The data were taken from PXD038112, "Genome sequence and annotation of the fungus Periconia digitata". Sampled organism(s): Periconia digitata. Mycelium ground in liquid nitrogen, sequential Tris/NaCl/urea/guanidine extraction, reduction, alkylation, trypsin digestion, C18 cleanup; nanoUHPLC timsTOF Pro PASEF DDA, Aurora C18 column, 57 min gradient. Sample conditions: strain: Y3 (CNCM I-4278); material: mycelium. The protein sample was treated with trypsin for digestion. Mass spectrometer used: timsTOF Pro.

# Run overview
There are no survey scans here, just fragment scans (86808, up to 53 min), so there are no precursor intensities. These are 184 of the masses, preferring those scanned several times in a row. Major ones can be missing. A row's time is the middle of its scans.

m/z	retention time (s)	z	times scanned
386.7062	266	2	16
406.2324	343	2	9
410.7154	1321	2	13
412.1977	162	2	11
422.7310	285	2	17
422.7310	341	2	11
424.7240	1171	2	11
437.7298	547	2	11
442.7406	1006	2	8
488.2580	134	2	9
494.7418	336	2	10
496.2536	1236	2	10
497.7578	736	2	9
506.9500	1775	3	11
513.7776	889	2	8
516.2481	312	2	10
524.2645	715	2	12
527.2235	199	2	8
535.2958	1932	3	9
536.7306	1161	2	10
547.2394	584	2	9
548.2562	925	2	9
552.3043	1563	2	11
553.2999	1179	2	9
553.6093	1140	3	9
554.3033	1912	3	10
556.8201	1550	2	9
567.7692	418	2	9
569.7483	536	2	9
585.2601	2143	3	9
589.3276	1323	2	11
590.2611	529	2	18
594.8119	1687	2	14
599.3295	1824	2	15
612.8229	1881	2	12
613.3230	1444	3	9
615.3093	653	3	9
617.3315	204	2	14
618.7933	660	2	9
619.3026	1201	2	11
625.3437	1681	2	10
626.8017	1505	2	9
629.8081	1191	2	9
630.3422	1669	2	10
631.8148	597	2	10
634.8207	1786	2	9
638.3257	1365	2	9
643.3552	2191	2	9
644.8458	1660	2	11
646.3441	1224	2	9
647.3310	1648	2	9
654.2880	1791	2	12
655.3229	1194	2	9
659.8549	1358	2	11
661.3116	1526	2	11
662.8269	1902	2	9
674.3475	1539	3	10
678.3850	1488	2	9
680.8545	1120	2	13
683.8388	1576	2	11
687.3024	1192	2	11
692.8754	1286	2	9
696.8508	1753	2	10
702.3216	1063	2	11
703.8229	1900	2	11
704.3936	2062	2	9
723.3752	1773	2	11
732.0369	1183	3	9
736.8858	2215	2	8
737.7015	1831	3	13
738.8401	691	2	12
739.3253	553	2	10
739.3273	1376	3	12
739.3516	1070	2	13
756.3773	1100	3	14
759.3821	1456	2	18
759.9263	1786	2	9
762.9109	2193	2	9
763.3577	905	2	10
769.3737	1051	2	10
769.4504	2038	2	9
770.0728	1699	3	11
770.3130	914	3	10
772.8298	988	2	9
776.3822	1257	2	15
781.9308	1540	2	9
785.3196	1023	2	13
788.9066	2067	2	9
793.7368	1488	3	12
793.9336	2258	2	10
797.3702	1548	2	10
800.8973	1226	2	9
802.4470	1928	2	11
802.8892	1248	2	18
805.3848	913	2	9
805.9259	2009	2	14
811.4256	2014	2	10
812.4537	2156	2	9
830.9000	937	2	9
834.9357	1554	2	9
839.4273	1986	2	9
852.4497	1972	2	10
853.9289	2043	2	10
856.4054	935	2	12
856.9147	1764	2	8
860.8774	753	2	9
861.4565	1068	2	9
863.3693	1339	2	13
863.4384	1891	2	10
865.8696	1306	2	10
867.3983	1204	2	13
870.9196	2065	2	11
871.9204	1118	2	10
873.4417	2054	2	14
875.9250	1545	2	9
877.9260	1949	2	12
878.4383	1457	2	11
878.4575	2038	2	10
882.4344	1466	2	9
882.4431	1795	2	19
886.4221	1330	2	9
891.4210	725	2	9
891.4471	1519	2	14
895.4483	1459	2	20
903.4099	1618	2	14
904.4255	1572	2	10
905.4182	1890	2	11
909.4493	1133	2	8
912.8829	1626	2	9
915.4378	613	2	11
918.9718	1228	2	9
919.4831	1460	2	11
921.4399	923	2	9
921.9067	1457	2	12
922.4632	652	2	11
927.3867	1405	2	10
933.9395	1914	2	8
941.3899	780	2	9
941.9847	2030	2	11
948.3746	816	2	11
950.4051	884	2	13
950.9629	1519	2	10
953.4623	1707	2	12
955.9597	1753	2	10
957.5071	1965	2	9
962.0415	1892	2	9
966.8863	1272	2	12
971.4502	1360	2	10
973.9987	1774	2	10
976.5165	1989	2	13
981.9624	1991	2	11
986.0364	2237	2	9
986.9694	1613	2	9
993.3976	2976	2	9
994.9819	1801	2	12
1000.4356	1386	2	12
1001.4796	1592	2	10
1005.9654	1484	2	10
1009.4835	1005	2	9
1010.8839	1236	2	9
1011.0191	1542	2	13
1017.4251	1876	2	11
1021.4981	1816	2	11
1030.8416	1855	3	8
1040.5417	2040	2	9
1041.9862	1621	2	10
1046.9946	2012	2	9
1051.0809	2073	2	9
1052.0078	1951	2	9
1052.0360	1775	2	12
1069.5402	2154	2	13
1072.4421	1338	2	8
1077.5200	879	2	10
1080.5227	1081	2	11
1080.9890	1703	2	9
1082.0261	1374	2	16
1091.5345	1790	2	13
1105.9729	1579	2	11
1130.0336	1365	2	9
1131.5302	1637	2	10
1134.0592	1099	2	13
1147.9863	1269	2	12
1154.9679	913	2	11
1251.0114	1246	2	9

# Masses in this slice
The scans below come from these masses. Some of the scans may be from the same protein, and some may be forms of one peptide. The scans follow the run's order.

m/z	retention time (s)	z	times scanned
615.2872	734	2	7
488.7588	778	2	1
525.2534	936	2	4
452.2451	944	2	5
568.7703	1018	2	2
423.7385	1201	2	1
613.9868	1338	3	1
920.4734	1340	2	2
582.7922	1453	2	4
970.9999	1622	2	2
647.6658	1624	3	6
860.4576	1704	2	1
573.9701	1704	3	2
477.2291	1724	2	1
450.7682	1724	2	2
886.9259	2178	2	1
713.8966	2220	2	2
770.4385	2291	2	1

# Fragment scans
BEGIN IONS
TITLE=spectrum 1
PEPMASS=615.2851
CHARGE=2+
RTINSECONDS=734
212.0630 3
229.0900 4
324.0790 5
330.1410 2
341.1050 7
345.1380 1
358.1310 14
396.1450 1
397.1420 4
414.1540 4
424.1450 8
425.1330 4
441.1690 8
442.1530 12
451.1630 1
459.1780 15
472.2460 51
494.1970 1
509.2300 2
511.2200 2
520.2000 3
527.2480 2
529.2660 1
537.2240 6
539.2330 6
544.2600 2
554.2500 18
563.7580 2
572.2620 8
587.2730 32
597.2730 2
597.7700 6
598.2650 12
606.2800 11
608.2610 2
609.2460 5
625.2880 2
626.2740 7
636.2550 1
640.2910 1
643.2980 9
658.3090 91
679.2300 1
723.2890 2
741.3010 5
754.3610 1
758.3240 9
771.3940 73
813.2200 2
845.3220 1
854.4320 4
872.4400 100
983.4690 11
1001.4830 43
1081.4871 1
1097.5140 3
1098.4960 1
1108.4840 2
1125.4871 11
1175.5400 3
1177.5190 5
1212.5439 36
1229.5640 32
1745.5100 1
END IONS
Candidate peptides:
#1 NNETLADPEAR - very high
Peak identities:
- 212.0630: b2-NH3
- 229.0900: b2
- 330.1410: a3
- 341.1050: b3-NH3
- 345.1380: int NET
- 358.1310: b3
- 441.1690: b4-H2O
- 442.1530: b4-NH3
- 459.1780: b4
- 472.2460: y4
- 554.2500: b5-H2O
- 572.2620: b5
- 587.2730: y5
- 606.2800: precursor-H2O++
- 625.2880: b6-H2O
- 626.2740: b6-NH3
- 640.2910: y6-H2O
- 643.2980: b6
- 658.3090: y6
- 741.3010: b7-NH3
- 754.3610: y7-NH3
- 758.3240: b7
- 771.3940: y7
- 854.4320: y8-H2O
- 872.4400: y8
- 983.4690: y9-H2O
- 1001.4830: y9
- 1097.5140: y10-H2O
- 1098.4960: y10-NH3
- 1229.5640: precursor

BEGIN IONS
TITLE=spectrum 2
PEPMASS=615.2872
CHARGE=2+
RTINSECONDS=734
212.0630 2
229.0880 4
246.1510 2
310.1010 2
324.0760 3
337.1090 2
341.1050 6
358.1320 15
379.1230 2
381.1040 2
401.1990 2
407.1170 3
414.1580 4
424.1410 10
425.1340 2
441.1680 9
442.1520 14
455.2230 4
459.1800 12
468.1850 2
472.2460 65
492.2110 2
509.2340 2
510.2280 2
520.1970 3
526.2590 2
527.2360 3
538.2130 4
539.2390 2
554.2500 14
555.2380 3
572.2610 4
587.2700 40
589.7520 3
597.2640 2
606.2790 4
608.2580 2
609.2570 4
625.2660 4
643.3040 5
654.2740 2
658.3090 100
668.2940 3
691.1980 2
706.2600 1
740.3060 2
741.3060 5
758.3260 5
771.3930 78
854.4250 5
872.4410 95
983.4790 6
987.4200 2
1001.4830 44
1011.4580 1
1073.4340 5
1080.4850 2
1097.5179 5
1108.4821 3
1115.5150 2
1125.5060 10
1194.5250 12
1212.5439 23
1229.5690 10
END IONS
Same precursor as scan 1 and at about the same time. Recurring here: scan 1's b6, b7, y4, y5, y6, y7, y8 and y9.
Candidate peptides:
#1 NNETLADPEAR - very high
Peak identities:
- 212.0630: b2-NH3
- 229.0880: b2
- 246.1510: y2
- 341.1050: b3-NH3
- 358.1320: b3
- 401.1990: int TLAD
- 441.1680: b4-H2O
- 442.1520: b4-NH3
- 455.2230: y4-NH3
- 459.1800: b4
- 472.2460: y4
- 554.2500: b5-H2O
- 555.2380: b5-NH3
- 572.2610: b5
- 587.2700: y5
- 606.2790: precursor-H2O++
- 643.3040: b6
- 658.3090: y6
- 740.3060: b7-H2O
- 741.3060: b7-NH3
- 758.3260: b7
- 771.3930: y7
- 854.4250: y8-H2O
- 872.4410: y8
- 983.4790: y9-H2O
- 1001.4830: y9
- 1097.5179: y10-H2O
- 1115.5150: y10
- 1229.5690: precursor

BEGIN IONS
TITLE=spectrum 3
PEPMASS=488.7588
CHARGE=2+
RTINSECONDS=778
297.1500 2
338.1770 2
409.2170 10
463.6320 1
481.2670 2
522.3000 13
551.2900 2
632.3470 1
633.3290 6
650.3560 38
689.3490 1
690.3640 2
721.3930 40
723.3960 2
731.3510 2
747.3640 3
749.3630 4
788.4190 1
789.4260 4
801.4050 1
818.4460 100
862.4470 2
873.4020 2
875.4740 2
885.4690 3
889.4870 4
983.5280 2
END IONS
Candidate peptides:
#1 SAPAQLAYR - very high
Peak identities:
- 338.1770: y2
- 409.2170: y3
- 522.3000: y4
- 633.3290: y5-NH3
- 650.3560: y5
- 721.3930: y6
- 818.4460: y7
- 889.4870: y8

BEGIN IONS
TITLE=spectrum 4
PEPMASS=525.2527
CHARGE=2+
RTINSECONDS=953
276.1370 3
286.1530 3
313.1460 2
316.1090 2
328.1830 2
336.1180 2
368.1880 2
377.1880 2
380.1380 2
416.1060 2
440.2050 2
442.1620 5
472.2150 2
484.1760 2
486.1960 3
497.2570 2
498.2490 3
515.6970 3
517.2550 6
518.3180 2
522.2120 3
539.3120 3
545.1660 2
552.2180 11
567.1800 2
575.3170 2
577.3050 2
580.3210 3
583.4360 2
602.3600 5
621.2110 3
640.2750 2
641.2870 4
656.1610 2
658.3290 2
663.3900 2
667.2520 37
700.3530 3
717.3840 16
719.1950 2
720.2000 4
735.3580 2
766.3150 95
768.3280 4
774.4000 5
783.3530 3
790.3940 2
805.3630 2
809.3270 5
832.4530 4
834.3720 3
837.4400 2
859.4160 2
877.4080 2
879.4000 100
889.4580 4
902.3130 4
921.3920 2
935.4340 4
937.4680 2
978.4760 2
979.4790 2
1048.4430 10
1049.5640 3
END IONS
Candidate peptides:
#1 AVIVDNMC[+57.0215]K - very high
Peak identities:
- 328.1830: int IVD
- 440.2050: y7++
- 552.2180: y4
- 667.2520: y5
- 766.3150: y6
- 879.4000: y7
- 978.4760: y8
- 979.4790: y8 M+1

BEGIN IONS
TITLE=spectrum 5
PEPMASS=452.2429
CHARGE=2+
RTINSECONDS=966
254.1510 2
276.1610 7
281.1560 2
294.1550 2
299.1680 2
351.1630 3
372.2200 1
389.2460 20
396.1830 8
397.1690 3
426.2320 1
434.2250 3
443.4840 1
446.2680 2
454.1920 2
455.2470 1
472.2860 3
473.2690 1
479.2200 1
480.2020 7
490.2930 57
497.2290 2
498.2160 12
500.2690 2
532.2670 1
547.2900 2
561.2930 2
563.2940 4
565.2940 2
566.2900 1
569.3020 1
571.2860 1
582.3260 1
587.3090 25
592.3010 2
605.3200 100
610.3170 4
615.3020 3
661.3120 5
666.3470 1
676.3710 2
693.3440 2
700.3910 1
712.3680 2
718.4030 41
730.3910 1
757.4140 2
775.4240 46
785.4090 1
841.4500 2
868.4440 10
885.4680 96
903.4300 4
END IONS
Candidate peptides:
#1 QGLDTLTR - very high
Peak identities:
- 276.1610: y2
- 281.1560: b3-H2O
- 294.1550: y5-H2O++
- 299.1680: b3
- 372.2200: y3-NH3
- 389.2460: y3
- 396.1830: b4-H2O
- 397.1690: b4-NH3
- 472.2860: y4-H2O
- 473.2690: y4-NH3
- 490.2930: y4
- 497.2290: b5-H2O
- 498.2160: b5-NH3
- 587.3090: y5-H2O
- 605.3200: y5
- 610.3170: b6-H2O
- 700.3910: y6-H2O
- 718.4030: y6
- 757.4140: y7-H2O
- 775.4240: y7

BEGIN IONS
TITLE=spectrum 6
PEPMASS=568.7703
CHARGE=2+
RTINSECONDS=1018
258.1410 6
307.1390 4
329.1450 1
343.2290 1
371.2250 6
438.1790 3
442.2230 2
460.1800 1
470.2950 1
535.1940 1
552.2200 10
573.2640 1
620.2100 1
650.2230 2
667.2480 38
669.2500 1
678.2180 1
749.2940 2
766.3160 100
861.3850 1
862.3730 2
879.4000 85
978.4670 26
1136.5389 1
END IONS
Against scan 4, this peptide measures about 87.04 Da heavier. Recurring here: that scan's y4, y5, y6, y7 and y8.
Candidate peptides:
#1 SAVIVDNMC[+57.0215]K - very high
Peak identities:
- 258.1410: b3
- 307.1390: y2
- 329.1450: int VDN
- 343.2290: a4
- 371.2250: b4
- 438.1790: y3
- 442.2230: int IVDN
- 460.1800: int VDNM
- 470.2950: b5
- 535.1940: y4-NH3
- 552.2200: y4
- 650.2230: y5-NH3
- 667.2480: y5
- 749.2940: y6-NH3
- 766.3160: y6
- 861.3850: y7-H2O
- 862.3730: y7-NH3
- 879.4000: y7
- 978.4670: y8
- 1136.5389: precursor

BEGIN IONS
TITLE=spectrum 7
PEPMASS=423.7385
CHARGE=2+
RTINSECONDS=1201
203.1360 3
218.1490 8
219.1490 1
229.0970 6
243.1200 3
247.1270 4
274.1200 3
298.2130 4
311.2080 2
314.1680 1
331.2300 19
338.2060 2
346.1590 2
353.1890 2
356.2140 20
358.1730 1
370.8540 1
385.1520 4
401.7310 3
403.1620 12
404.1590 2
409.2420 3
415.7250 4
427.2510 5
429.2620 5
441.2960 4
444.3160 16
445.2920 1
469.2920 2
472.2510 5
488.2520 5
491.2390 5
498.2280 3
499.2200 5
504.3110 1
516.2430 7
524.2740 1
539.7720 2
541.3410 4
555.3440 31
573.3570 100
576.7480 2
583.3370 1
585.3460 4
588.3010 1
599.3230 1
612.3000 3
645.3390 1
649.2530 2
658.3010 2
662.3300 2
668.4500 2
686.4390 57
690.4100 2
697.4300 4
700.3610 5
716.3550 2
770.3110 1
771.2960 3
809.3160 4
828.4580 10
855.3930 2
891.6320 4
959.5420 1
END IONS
Candidate peptides:
#1 C[+57.0215]IEILAK - very high
Peak identities:
- 218.1490: y2
- 274.1200: b2
- 298.2130: int ILA
- 331.2300: y3
- 338.2060: int IEI-H2O
- 356.2140: int IEI
- 385.1520: b3-H2O
- 403.1620: b3
- 427.2510: int EILA
- 444.3160: y4
- 488.2520: a4
- 498.2280: b4-H2O
- 516.2430: b4
- 555.3440: y5-H2O
- 573.3570: y5
- 686.4390: y6
- 700.3610: b6

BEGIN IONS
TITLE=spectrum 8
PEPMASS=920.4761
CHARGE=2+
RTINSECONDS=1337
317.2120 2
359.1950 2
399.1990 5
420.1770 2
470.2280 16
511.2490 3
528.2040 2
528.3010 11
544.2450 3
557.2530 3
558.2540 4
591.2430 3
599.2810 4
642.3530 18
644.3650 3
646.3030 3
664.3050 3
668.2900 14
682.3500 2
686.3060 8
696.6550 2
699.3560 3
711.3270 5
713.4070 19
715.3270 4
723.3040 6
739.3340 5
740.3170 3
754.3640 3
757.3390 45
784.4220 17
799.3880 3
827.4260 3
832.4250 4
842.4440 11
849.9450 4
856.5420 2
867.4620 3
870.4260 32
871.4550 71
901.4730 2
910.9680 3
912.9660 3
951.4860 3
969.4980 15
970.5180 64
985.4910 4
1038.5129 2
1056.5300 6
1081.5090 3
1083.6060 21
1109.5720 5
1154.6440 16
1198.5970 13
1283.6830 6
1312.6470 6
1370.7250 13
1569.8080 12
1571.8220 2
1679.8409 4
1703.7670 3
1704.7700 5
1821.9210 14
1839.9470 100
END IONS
Candidate peptides:
#1 AAQQASEAIVSAANPNAVK - very high
Peak identities:
- 317.2120: y3
- 399.1990: b4
- 470.2280: b5
- 528.3010: y5
- 557.2530: b6
- 642.3530: y6
- 668.2900: b7-H2O
- 686.3060: b7
- 739.3340: b8-H2O
- 740.3170: b8-NH3
- 757.3390: b8
- 784.4220: y8
- 870.4260: b9
- 871.4550: y9
- 951.4860: b10-H2O
- 969.4980: b10
- 970.5180: y10
- 1038.5129: b11-H2O
- 1056.5300: b11
- 1083.6060: y11
- 1109.5720: b12-H2O
- 1154.6440: y12
- 1198.5970: b13
- 1283.6830: y13
- 1312.6470: b14
- 1370.7250: y14
- 1569.8080: y16
- 1679.8409: y17-H2O
- 1839.9470: precursor

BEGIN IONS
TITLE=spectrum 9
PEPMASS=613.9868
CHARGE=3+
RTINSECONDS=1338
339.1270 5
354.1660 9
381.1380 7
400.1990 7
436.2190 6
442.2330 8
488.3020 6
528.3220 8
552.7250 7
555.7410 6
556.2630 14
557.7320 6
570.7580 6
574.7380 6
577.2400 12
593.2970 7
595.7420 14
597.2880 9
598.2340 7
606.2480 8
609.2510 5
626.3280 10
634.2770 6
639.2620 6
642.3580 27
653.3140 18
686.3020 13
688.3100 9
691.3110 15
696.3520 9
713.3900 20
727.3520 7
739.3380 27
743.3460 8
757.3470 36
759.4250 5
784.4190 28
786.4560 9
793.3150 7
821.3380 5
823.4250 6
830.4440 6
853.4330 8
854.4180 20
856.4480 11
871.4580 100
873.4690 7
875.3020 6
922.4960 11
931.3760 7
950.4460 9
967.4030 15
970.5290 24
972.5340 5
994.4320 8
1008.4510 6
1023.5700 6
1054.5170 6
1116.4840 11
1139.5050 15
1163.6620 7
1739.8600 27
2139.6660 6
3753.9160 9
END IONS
Same neutral mass as scan 8, at another charge and at about the same time. Recurring here: that scan's b7, b8, y6, y8, y9 and y10.
Candidate peptides:
#1 AAQQASEAIVSAANPNAVK - high
Peak identities:
- 528.3220: y5
- 642.3580: y6
- 686.3020: b7
- 713.3900: y7
- 739.3380: b8-H2O
- 757.3470: b8
- 784.4190: y8
- 871.4580: y9
- 970.5290: y10

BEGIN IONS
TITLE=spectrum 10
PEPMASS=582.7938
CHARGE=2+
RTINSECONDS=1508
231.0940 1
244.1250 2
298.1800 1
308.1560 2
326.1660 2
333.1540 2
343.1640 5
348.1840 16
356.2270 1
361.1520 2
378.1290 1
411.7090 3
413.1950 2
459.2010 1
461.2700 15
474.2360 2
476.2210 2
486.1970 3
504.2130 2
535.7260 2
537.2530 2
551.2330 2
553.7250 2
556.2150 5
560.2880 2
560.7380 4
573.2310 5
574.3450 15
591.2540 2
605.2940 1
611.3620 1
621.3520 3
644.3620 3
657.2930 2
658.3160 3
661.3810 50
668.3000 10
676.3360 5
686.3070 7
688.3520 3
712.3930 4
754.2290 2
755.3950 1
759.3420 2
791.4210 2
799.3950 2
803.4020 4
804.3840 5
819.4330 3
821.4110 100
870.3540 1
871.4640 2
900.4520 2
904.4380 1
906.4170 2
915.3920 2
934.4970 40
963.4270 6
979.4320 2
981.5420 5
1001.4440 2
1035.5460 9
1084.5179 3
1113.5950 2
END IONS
Candidate peptides:
#1 ETIC[+57.0215]SLISNK - very high
Peak identities:
- 231.0940: b2
- 244.1250: y2-NH3
- 326.1660: b3-H2O
- 348.1840: y3
- 361.1520: int IC[+57.0215]S
- 461.2700: y4
- 474.2360: int IC[+57.0215]SL
- 486.1970: b4-H2O
- 504.2130: b4
- 573.2310: b5-H2O
- 574.3450: y5
- 644.3620: y6-NH3
- 661.3810: y6
- 686.3070: b6-H2O
- 799.3950: b7-H2O
- 803.4020: y7-H2O
- 804.3840: y7-NH3
- 821.4110: y7
- 904.4380: b8
- 934.4970: y8
- 1001.4440: b9-NH3
- 1035.5460: y9

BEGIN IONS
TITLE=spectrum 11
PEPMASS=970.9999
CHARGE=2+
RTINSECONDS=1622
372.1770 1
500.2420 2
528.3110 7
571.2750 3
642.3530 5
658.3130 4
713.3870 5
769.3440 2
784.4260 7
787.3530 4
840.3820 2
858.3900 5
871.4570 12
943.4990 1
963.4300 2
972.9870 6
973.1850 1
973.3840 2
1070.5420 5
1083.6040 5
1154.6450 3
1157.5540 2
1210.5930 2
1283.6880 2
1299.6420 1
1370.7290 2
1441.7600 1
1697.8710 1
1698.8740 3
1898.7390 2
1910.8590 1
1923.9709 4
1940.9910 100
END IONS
Compared with scan 9, this peptide measures about 101.05 Da heavier. Shared peaks include that scan's y5, y6, y7, y8 and y9. Shifted by that mass: scan 9's b7 to 787.3530 (b8 here), b8 to 858.3900 (b9 here).
Candidate peptides:
#1 TAAQQASEAIVSAANPNAVK - very high
Peak identities:
- 500.2420: b5
- 528.3110: y5
- 571.2750: b6
- 642.3530: y6
- 658.3130: b7
- 713.3870: y7
- 769.3440: b8-H2O
- 784.4260: y8
- 787.3530: b8
- 840.3820: b9-H2O
- 858.3900: b9
- 871.4570: y9
- 1070.5420: b11
- 1083.6040: y11
- 1154.6450: y12
- 1210.5930: b13-H2O
- 1283.6880: y13
- 1299.6420: b14
- 1370.7290: y14
- 1441.7600: y15
- 1697.8710: y17
- 1940.9910: precursor

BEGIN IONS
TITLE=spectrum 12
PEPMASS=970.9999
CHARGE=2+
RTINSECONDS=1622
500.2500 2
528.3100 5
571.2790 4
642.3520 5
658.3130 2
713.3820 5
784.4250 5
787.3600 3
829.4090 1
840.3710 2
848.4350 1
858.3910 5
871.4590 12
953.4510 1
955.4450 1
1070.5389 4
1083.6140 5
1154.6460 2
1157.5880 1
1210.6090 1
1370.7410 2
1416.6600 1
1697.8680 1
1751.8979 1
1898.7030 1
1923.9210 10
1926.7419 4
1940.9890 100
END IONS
Same precursor as scan 11 and at about the same time. Recurring here: scan 11's y6, y7, y8, y9, y11, y12, y14 and y17.
Candidate peptides:
#1 TAAQQASEAIVSAANPNAVK - very high
Peak identities:
- 500.2500: b5
- 528.3100: y5
- 571.2790: b6
- 642.3520: y6
- 658.3130: b7
- 713.3820: y7
- 784.4250: y8
- 787.3600: b8
- 840.3710: b9-H2O
- 858.3910: b9
- 871.4590: y9
- 953.4510: b10-H2O
- 1070.5389: b11
- 1083.6140: y11
- 1154.6460: y12
- 1157.5880: b12
- 1210.6090: b13-H2O
- 1370.7410: y14
- 1697.8680: y17
- 1751.8979: y18-NH3
- 1940.9890: precursor

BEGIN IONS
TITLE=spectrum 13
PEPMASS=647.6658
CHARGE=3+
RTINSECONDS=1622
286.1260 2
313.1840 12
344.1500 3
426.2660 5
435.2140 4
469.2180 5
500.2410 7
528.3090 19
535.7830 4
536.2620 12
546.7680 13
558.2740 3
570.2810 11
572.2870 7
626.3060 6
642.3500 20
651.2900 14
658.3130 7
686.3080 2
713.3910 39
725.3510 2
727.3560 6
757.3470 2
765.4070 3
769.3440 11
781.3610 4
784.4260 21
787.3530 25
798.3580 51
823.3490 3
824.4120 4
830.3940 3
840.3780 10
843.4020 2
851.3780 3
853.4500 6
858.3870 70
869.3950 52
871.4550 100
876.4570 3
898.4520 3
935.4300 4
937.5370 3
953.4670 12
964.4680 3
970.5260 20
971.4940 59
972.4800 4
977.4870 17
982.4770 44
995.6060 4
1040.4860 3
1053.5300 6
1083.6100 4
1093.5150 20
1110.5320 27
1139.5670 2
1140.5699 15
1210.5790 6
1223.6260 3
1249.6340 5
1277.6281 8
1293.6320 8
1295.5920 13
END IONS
The same neutral mass as scan 11, at another charge and at about the same time. The peaks in common include that scan's b8, b9, y5, y6, y7, y8, y9 and y11.
Candidate peptides:
#1 TAAQQASEAIVSAANPNAVK - very high
Peak identities:
- 500.2410: b5
- 528.3090: y5
- 642.3500: y6
- 658.3130: b7
- 713.3910: y7
- 769.3440: b8-H2O
- 784.4260: y8
- 787.3530: b8
- 830.3940: a9
- 840.3780: b9-H2O
- 853.4500: y9-H2O
- 858.3870: b9
- 871.4550: y9
- 876.4570: y18-NH3++
- 953.4670: b10-H2O
- 970.5260: y10
- 1053.5300: b11-NH3
- 1083.6100: y11
- 1139.5670: b12-H2O
- 1210.5790: b13-H2O

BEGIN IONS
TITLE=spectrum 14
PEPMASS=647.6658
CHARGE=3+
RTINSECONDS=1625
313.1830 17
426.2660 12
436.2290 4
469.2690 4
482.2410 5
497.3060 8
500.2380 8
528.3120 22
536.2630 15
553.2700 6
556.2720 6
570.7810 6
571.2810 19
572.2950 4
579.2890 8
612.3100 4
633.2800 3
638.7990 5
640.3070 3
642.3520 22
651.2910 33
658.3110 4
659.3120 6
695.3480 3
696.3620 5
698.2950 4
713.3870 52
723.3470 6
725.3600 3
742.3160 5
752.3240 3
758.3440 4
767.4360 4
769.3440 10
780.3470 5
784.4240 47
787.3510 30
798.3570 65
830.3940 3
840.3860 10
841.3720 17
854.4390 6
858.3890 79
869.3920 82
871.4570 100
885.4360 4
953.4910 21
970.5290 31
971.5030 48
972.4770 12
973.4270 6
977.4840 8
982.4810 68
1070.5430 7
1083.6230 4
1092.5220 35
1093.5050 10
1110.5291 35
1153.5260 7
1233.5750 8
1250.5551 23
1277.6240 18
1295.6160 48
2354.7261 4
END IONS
Same precursor as scan 13 and at about the same time. Recurring here: that scan's b9, y5, y6, y7, y8, y9, y10 and y11.
Candidate peptides:
#1 TAAQQASEAIVSAANPNAVK - very high
Peak identities:
- 436.2290: y9++
- 482.2410: b5-H2O
- 500.2380: b5
- 528.3120: y5
- 553.2700: b6-H2O
- 571.2810: b6
- 640.3070: b7-H2O
- 642.3520: y6
- 658.3110: b7
- 696.3620: y7-NH3
- 713.3870: y7
- 769.3440: b8-H2O
- 784.4240: y8
- 787.3510: b8
- 830.3940: a9
- 840.3860: b9-H2O
- 841.3720: b9-NH3
- 854.4390: y9-NH3
- 858.3890: b9
- 871.4570: y9
- 953.4910: y10-NH3
- 970.5290: y10
- 1070.5430: b11
- 1083.6230: y11

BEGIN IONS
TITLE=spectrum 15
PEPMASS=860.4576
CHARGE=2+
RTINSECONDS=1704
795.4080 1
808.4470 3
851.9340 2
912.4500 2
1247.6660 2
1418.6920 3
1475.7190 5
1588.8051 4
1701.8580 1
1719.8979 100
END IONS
Candidate peptides:
#1 C[+57.0215]IAKPENVPETVHLL - high
Peak identities:
- 808.4470: y7
- 851.9340: precursor-NH3++
- 912.4500: b8
- 1247.6660: y11
- 1475.7190: b13
- 1588.8051: b14
- 1719.8979: precursor

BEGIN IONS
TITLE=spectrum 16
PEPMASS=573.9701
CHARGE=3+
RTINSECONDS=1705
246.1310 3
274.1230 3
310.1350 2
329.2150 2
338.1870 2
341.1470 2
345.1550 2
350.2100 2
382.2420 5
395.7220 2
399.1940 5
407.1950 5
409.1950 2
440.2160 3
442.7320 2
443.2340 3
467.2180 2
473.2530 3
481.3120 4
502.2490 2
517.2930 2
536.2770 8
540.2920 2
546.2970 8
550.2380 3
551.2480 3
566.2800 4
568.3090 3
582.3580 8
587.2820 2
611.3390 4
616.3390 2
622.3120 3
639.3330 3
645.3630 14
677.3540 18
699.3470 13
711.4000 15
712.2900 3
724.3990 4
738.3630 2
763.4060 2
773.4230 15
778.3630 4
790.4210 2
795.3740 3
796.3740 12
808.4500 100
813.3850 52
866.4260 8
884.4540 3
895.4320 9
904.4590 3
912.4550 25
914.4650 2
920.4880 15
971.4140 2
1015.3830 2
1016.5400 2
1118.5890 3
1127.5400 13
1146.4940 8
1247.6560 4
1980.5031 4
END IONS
Same neutral mass as scan 15, in a different charge state and at about the same time. Recurring here: that scan's b8, y7 and y11.
Candidate peptides:
#1 C[+57.0215]IAKPENVPETVHLL - very high
Peak identities:
- 274.1230: b2
- 345.1550: b3
- 382.2420: y3
- 395.7220: y7-H2O++
- 407.1950: b7++
- 473.2530: b4
- 481.3120: y4
- 582.3580: y5
- 677.3540: int PETVHL
- 699.3470: b6
- 711.4000: y6
- 738.3630: b13++
- 795.3740: b7-H2O
- 796.3740: b7-NH3
- 808.4500: y7
- 813.3850: b7
- 895.4320: b8-NH3
- 912.4550: b8
- 1247.6560: y11

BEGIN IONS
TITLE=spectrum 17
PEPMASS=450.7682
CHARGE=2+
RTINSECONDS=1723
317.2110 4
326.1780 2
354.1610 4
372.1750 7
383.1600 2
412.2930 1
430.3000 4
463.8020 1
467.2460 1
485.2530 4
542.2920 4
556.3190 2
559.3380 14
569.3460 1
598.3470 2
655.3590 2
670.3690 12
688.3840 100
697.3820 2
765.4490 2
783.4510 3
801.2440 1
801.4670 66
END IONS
Candidate peptides:
#1 VLEELLGK - very high
Peak identities:
- 372.1750: int LEE
- 412.2930: y4-H2O
- 430.3000: y4
- 559.3380: y5
- 670.3690: y6-H2O
- 688.3840: y6
- 783.4510: y7-H2O
- 801.4670: y7

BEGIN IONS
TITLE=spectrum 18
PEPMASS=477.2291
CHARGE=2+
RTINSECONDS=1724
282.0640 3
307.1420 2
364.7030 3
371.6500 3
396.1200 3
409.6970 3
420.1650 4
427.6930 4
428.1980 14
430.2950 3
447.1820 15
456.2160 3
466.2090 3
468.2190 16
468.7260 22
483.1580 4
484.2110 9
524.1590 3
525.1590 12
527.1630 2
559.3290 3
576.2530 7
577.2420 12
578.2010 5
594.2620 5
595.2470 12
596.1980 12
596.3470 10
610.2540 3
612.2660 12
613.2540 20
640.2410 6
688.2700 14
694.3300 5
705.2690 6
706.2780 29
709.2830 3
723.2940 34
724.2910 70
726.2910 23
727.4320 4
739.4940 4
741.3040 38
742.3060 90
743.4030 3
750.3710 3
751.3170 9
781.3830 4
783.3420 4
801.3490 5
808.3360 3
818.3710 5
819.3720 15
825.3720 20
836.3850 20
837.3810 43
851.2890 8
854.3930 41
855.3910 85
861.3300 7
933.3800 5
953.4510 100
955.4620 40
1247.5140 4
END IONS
Compared with scan 17, this peptide measures about 52.92 Da heavier. The peaks in common include that scan's y4. Shifted by that mass: that scan's y5 to 612.2660, y6 to 741.3040, y7 to 854.3930.
Candidate peptides:
#1 VLEELLGK plus an iron(III) ion in place of three protons (+52.911 Da), site not determined - high
Peak identities:
- 427.6930: y7++
- 430.2950: y4
- 468.2190: precursor-H2O++
- 468.7260: precursor-NH3++
- 524.1590: b4
- 612.2660: y5
- 723.2940: y6-H2O
- 724.2910: y6-NH3
- 741.3040: y6
- 836.3850: y7-H2O
- 854.3930: y7
- 953.4510: precursor

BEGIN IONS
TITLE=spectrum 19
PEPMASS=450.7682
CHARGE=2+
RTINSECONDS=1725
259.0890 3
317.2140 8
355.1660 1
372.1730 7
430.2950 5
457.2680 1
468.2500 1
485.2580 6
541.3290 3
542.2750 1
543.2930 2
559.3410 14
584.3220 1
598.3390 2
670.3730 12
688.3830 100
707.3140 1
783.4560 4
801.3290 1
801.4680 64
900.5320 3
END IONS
The same precursor as scan 17 and at about the same time. Recurring here: scan 17's y4, y5, y6 and y7.
Candidate peptides:
#1 VLEELLGK - very high
Peak identities:
- 259.0890: int EE
- 317.2140: y3
- 372.1730: int LEE
- 430.2950: y4
- 485.2580: int LEEL
- 541.3290: y5-H2O
- 559.3410: y5
- 584.3220: b5
- 670.3730: y6-H2O
- 688.3830: y6
- 783.4560: y7-H2O
- 801.4680: y7
- 900.5320: precursor

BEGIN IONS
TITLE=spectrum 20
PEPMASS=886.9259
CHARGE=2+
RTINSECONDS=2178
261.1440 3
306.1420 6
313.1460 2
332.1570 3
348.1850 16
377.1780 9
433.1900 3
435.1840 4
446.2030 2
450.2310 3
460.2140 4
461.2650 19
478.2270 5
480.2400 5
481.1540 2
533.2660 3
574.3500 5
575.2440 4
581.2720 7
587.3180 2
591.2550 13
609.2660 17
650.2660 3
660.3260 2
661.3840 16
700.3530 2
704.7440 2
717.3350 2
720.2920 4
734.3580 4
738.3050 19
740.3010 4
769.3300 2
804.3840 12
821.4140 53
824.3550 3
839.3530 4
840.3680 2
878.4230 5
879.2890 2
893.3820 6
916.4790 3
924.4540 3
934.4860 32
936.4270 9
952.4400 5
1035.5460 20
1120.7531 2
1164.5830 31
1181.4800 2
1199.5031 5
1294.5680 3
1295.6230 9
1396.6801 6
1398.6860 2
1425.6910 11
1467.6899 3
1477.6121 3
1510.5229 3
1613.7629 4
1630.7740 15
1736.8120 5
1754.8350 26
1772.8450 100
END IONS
Relative to scan 10, the neutral mass is about 608.26 Da heavier. Shared peaks include that scan's y3, y4, y5, y6, y7, y8 and y9. Moved by the same mass: scan 10's b2 to 839.3530 (b8 here).
Candidate peptides:
#1 AAYATMETIC[+57.0215]SLISNK - very high
Peak identities:
- 306.1420: b3
- 348.1850: y3
- 377.1780: b4
- 450.2310: a5
- 460.2140: b5-H2O
- 461.2650: y4
- 478.2270: b5
- 574.3500: y5
- 581.2720: a6
- 591.2550: b6-H2O
- 609.2660: b6
- 661.3840: y6
- 720.2920: b7-H2O
- 734.3580: y13++
- 738.3050: b7
- 804.3840: y7-NH3
- 821.4140: y7
- 839.3530: b8
- 878.4230: precursor-NH3++
- 916.4790: y8-H2O
- 934.4860: y8
- 952.4400: b9
- 1035.5460: y9
- 1164.5830: y10
- 1181.4800: b11-H2O
- 1199.5031: b11
- 1294.5680: b12-H2O
- 1295.6230: y11
- 1396.6801: y12
- 1467.6899: y13
- 1613.7629: y14-NH3
- 1630.7740: y14
- 1772.8450: precursor

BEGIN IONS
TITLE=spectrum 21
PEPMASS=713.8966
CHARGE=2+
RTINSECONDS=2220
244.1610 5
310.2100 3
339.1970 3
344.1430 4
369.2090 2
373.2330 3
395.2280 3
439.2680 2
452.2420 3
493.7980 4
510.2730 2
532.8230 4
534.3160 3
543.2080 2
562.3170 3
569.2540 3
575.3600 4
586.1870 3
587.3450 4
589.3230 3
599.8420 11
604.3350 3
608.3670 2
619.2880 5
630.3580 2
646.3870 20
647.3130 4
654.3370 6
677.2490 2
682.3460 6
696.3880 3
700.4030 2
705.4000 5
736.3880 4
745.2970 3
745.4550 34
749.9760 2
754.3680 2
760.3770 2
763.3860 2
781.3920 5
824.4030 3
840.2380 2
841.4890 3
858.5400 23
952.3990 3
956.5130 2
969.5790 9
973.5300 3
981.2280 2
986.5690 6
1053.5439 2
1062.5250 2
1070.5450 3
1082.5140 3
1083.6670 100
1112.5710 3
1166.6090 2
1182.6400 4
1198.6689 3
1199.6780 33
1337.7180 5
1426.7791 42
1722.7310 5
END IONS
Candidate peptides:
#1 VEDPQIVAAFLPK - very high
Peak identities:
- 244.1610: y2
- 344.1430: b3
- 373.2330: y7++
- 493.7980: y9++
- 569.2540: b5
- 575.3600: y5
- 599.8420: y11++
- 646.3870: y6
- 654.3370: a6
- 682.3460: b6
- 745.4550: y7
- 763.3860: b7-H2O
- 781.3920: b7
- 858.5400: y8
- 969.5790: y9-NH3
- 1070.5450: b10
- 1083.6670: y10
- 1166.6090: b11-NH3
- 1198.6689: y11
- 1426.7791: precursor

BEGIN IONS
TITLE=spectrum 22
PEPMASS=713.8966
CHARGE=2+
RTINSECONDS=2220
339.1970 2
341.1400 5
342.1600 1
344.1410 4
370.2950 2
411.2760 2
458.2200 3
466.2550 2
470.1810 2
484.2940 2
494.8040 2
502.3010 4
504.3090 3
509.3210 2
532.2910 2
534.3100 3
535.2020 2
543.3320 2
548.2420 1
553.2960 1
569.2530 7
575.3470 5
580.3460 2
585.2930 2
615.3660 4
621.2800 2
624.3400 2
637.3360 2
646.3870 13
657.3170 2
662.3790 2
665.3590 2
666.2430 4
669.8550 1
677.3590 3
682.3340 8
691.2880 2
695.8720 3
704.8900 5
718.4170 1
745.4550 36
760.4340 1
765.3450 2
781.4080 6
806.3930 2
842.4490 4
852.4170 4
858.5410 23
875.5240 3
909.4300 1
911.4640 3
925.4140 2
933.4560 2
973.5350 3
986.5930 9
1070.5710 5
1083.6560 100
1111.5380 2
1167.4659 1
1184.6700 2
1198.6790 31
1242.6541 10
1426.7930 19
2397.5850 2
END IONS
The same precursor as scan 21 and at about the same time. Shared peaks include that scan's b6, b7, y5, y6, y7, y8, y10 and y11.
Candidate peptides:
#1 VEDPQIVAAFLPK - very high
Peak identities:
- 341.1400: int DPQ
- 344.1410: b3
- 470.1810: int EDPQ
- 504.3090: y4
- 569.2530: b5
- 575.3470: y5
- 646.3870: y6
- 682.3340: b6
- 704.8900: precursor-H2O++
- 745.4550: y7
- 781.4080: b7
- 858.5410: y8
- 986.5930: y9
- 1070.5710: b10
- 1083.6560: y10
- 1198.6790: y11

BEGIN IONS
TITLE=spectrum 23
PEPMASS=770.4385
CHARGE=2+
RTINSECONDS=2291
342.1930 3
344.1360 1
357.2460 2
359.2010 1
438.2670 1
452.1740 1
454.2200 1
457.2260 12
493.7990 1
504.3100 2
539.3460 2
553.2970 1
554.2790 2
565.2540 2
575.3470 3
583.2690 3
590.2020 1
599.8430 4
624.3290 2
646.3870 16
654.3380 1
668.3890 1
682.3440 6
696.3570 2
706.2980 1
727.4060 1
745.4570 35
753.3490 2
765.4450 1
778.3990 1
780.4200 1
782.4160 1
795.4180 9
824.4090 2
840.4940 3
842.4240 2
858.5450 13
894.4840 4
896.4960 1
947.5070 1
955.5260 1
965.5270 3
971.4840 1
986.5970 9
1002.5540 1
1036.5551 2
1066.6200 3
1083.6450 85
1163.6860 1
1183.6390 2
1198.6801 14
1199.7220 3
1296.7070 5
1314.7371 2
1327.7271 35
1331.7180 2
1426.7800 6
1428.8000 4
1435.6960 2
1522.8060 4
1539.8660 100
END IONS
Compared with scan 21, the neutral mass is about 113.08 Da heavier. The peaks in common include that scan's y5, y6, y7, y8, y9++, y10, y11 and y11++. Moved by the same mass: that scan's b3 to 457.2260 (b4 here), b5 to 682.3440 (b6 here), b6 to 795.4180 (b7 here), b7 to 894.4840 (b8 here), b10 to 1183.6390 (b11 here).
Candidate peptides:
#1 LVEDPQIVAAFLPK - very high
Peak identities:
- 342.1930: b3
- 357.2460: y3
- 438.2670: int PQIV
- 457.2260: b4
- 493.7990: y9++
- 504.3100: y4
- 554.2790: b5
- 575.3470: y5
- 599.8430: y11++
- 646.3870: y6
- 654.3380: a6
- 682.3440: b6
- 745.4570: y7
- 778.3990: b7-NH3
- 795.4180: b7
- 858.5450: y8
- 894.4840: b8
- 947.5070: b9-H2O
- 965.5270: b9
- 986.5970: y9
- 1036.5551: b10
- 1066.6200: y10-NH3
- 1083.6450: y10
- 1183.6390: b11
- 1198.6801: y11
- 1296.7070: b12
- 1327.7271: y12
- 1426.7800: y13
- 1539.8660: precursor

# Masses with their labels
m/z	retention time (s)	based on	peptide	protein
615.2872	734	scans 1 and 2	NNETLADPEAR	Elongation factor 3 (A0A9W4UFS0)
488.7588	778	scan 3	SAPAQLAYR	Elongation factor 3 (A0A9W4UFS0)
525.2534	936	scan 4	AVIVDNMC[+57.0215]K	Elongation factor 3 (A0A9W4UFS0)
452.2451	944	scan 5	QGLDTLTR	Elongation factor 3 (A0A9W4UFS0)
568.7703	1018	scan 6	SAVIVDNMC[+57.0215]K	Elongation factor 3 (A0A9W4UFS0)
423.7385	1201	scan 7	C[+57.0215]IEILAK	Elongation factor 3 (A0A9W4UFS0)
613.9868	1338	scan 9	AAQQASEAIVSAANPNAVK	Elongation factor 3 (A0A9W4UFS0)
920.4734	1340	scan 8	AAQQASEAIVSAANPNAVK	Elongation factor 3 (A0A9W4UFS0)
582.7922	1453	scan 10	ETIC[+57.0215]SLISNK	Elongation factor 3 (A0A9W4UFS0)
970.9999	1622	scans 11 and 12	TAAQQASEAIVSAANPNAVK	Elongation factor 3 (A0A9W4UFS0)
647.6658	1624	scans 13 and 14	TAAQQASEAIVSAANPNAVK	Elongation factor 3 (A0A9W4UFS0)
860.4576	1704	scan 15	C[+57.0215]IAKPENVPETVHLL	Elongation factor 3 (A0A9W4UFS0)
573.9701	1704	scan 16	C[+57.0215]IAKPENVPETVHLL	Elongation factor 3 (A0A9W4UFS0)
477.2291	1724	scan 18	VLEELLGK with an iron(III) ion in place of three protons (+52.911 Da) (unlocalised)	Elongation factor 3 (A0A9W4UFS0)
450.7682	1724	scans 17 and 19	VLEELLGK	Elongation factor 3 (A0A9W4UFS0)
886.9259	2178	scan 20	AAYATMETIC[+57.0215]SLISNK	Elongation factor 3 (A0A9W4UFS0)
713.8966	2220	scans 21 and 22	VEDPQIVAAFLPK	Elongation factor 3 (A0A9W4UFS0)
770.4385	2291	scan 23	LVEDPQIVAAFLPK	Elongation factor 3 (A0A9W4UFS0)

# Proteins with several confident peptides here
- Scans 1, 2, 3, 4, 5, 6, 7, 8, 9, 10, 11, 12, 13, 14, 15, 16, 17, 18, 19, 20, 21, 22 and 23: 14 peptides of Elongation factor 3 (PDIGIT_LOCUS7130, A0A9W4UFS0). These scans cover residues 22-29, 124-143, 168-183, 205-220, 232-246, 282-305, 313-323 and 328-335 of its 1060 residues.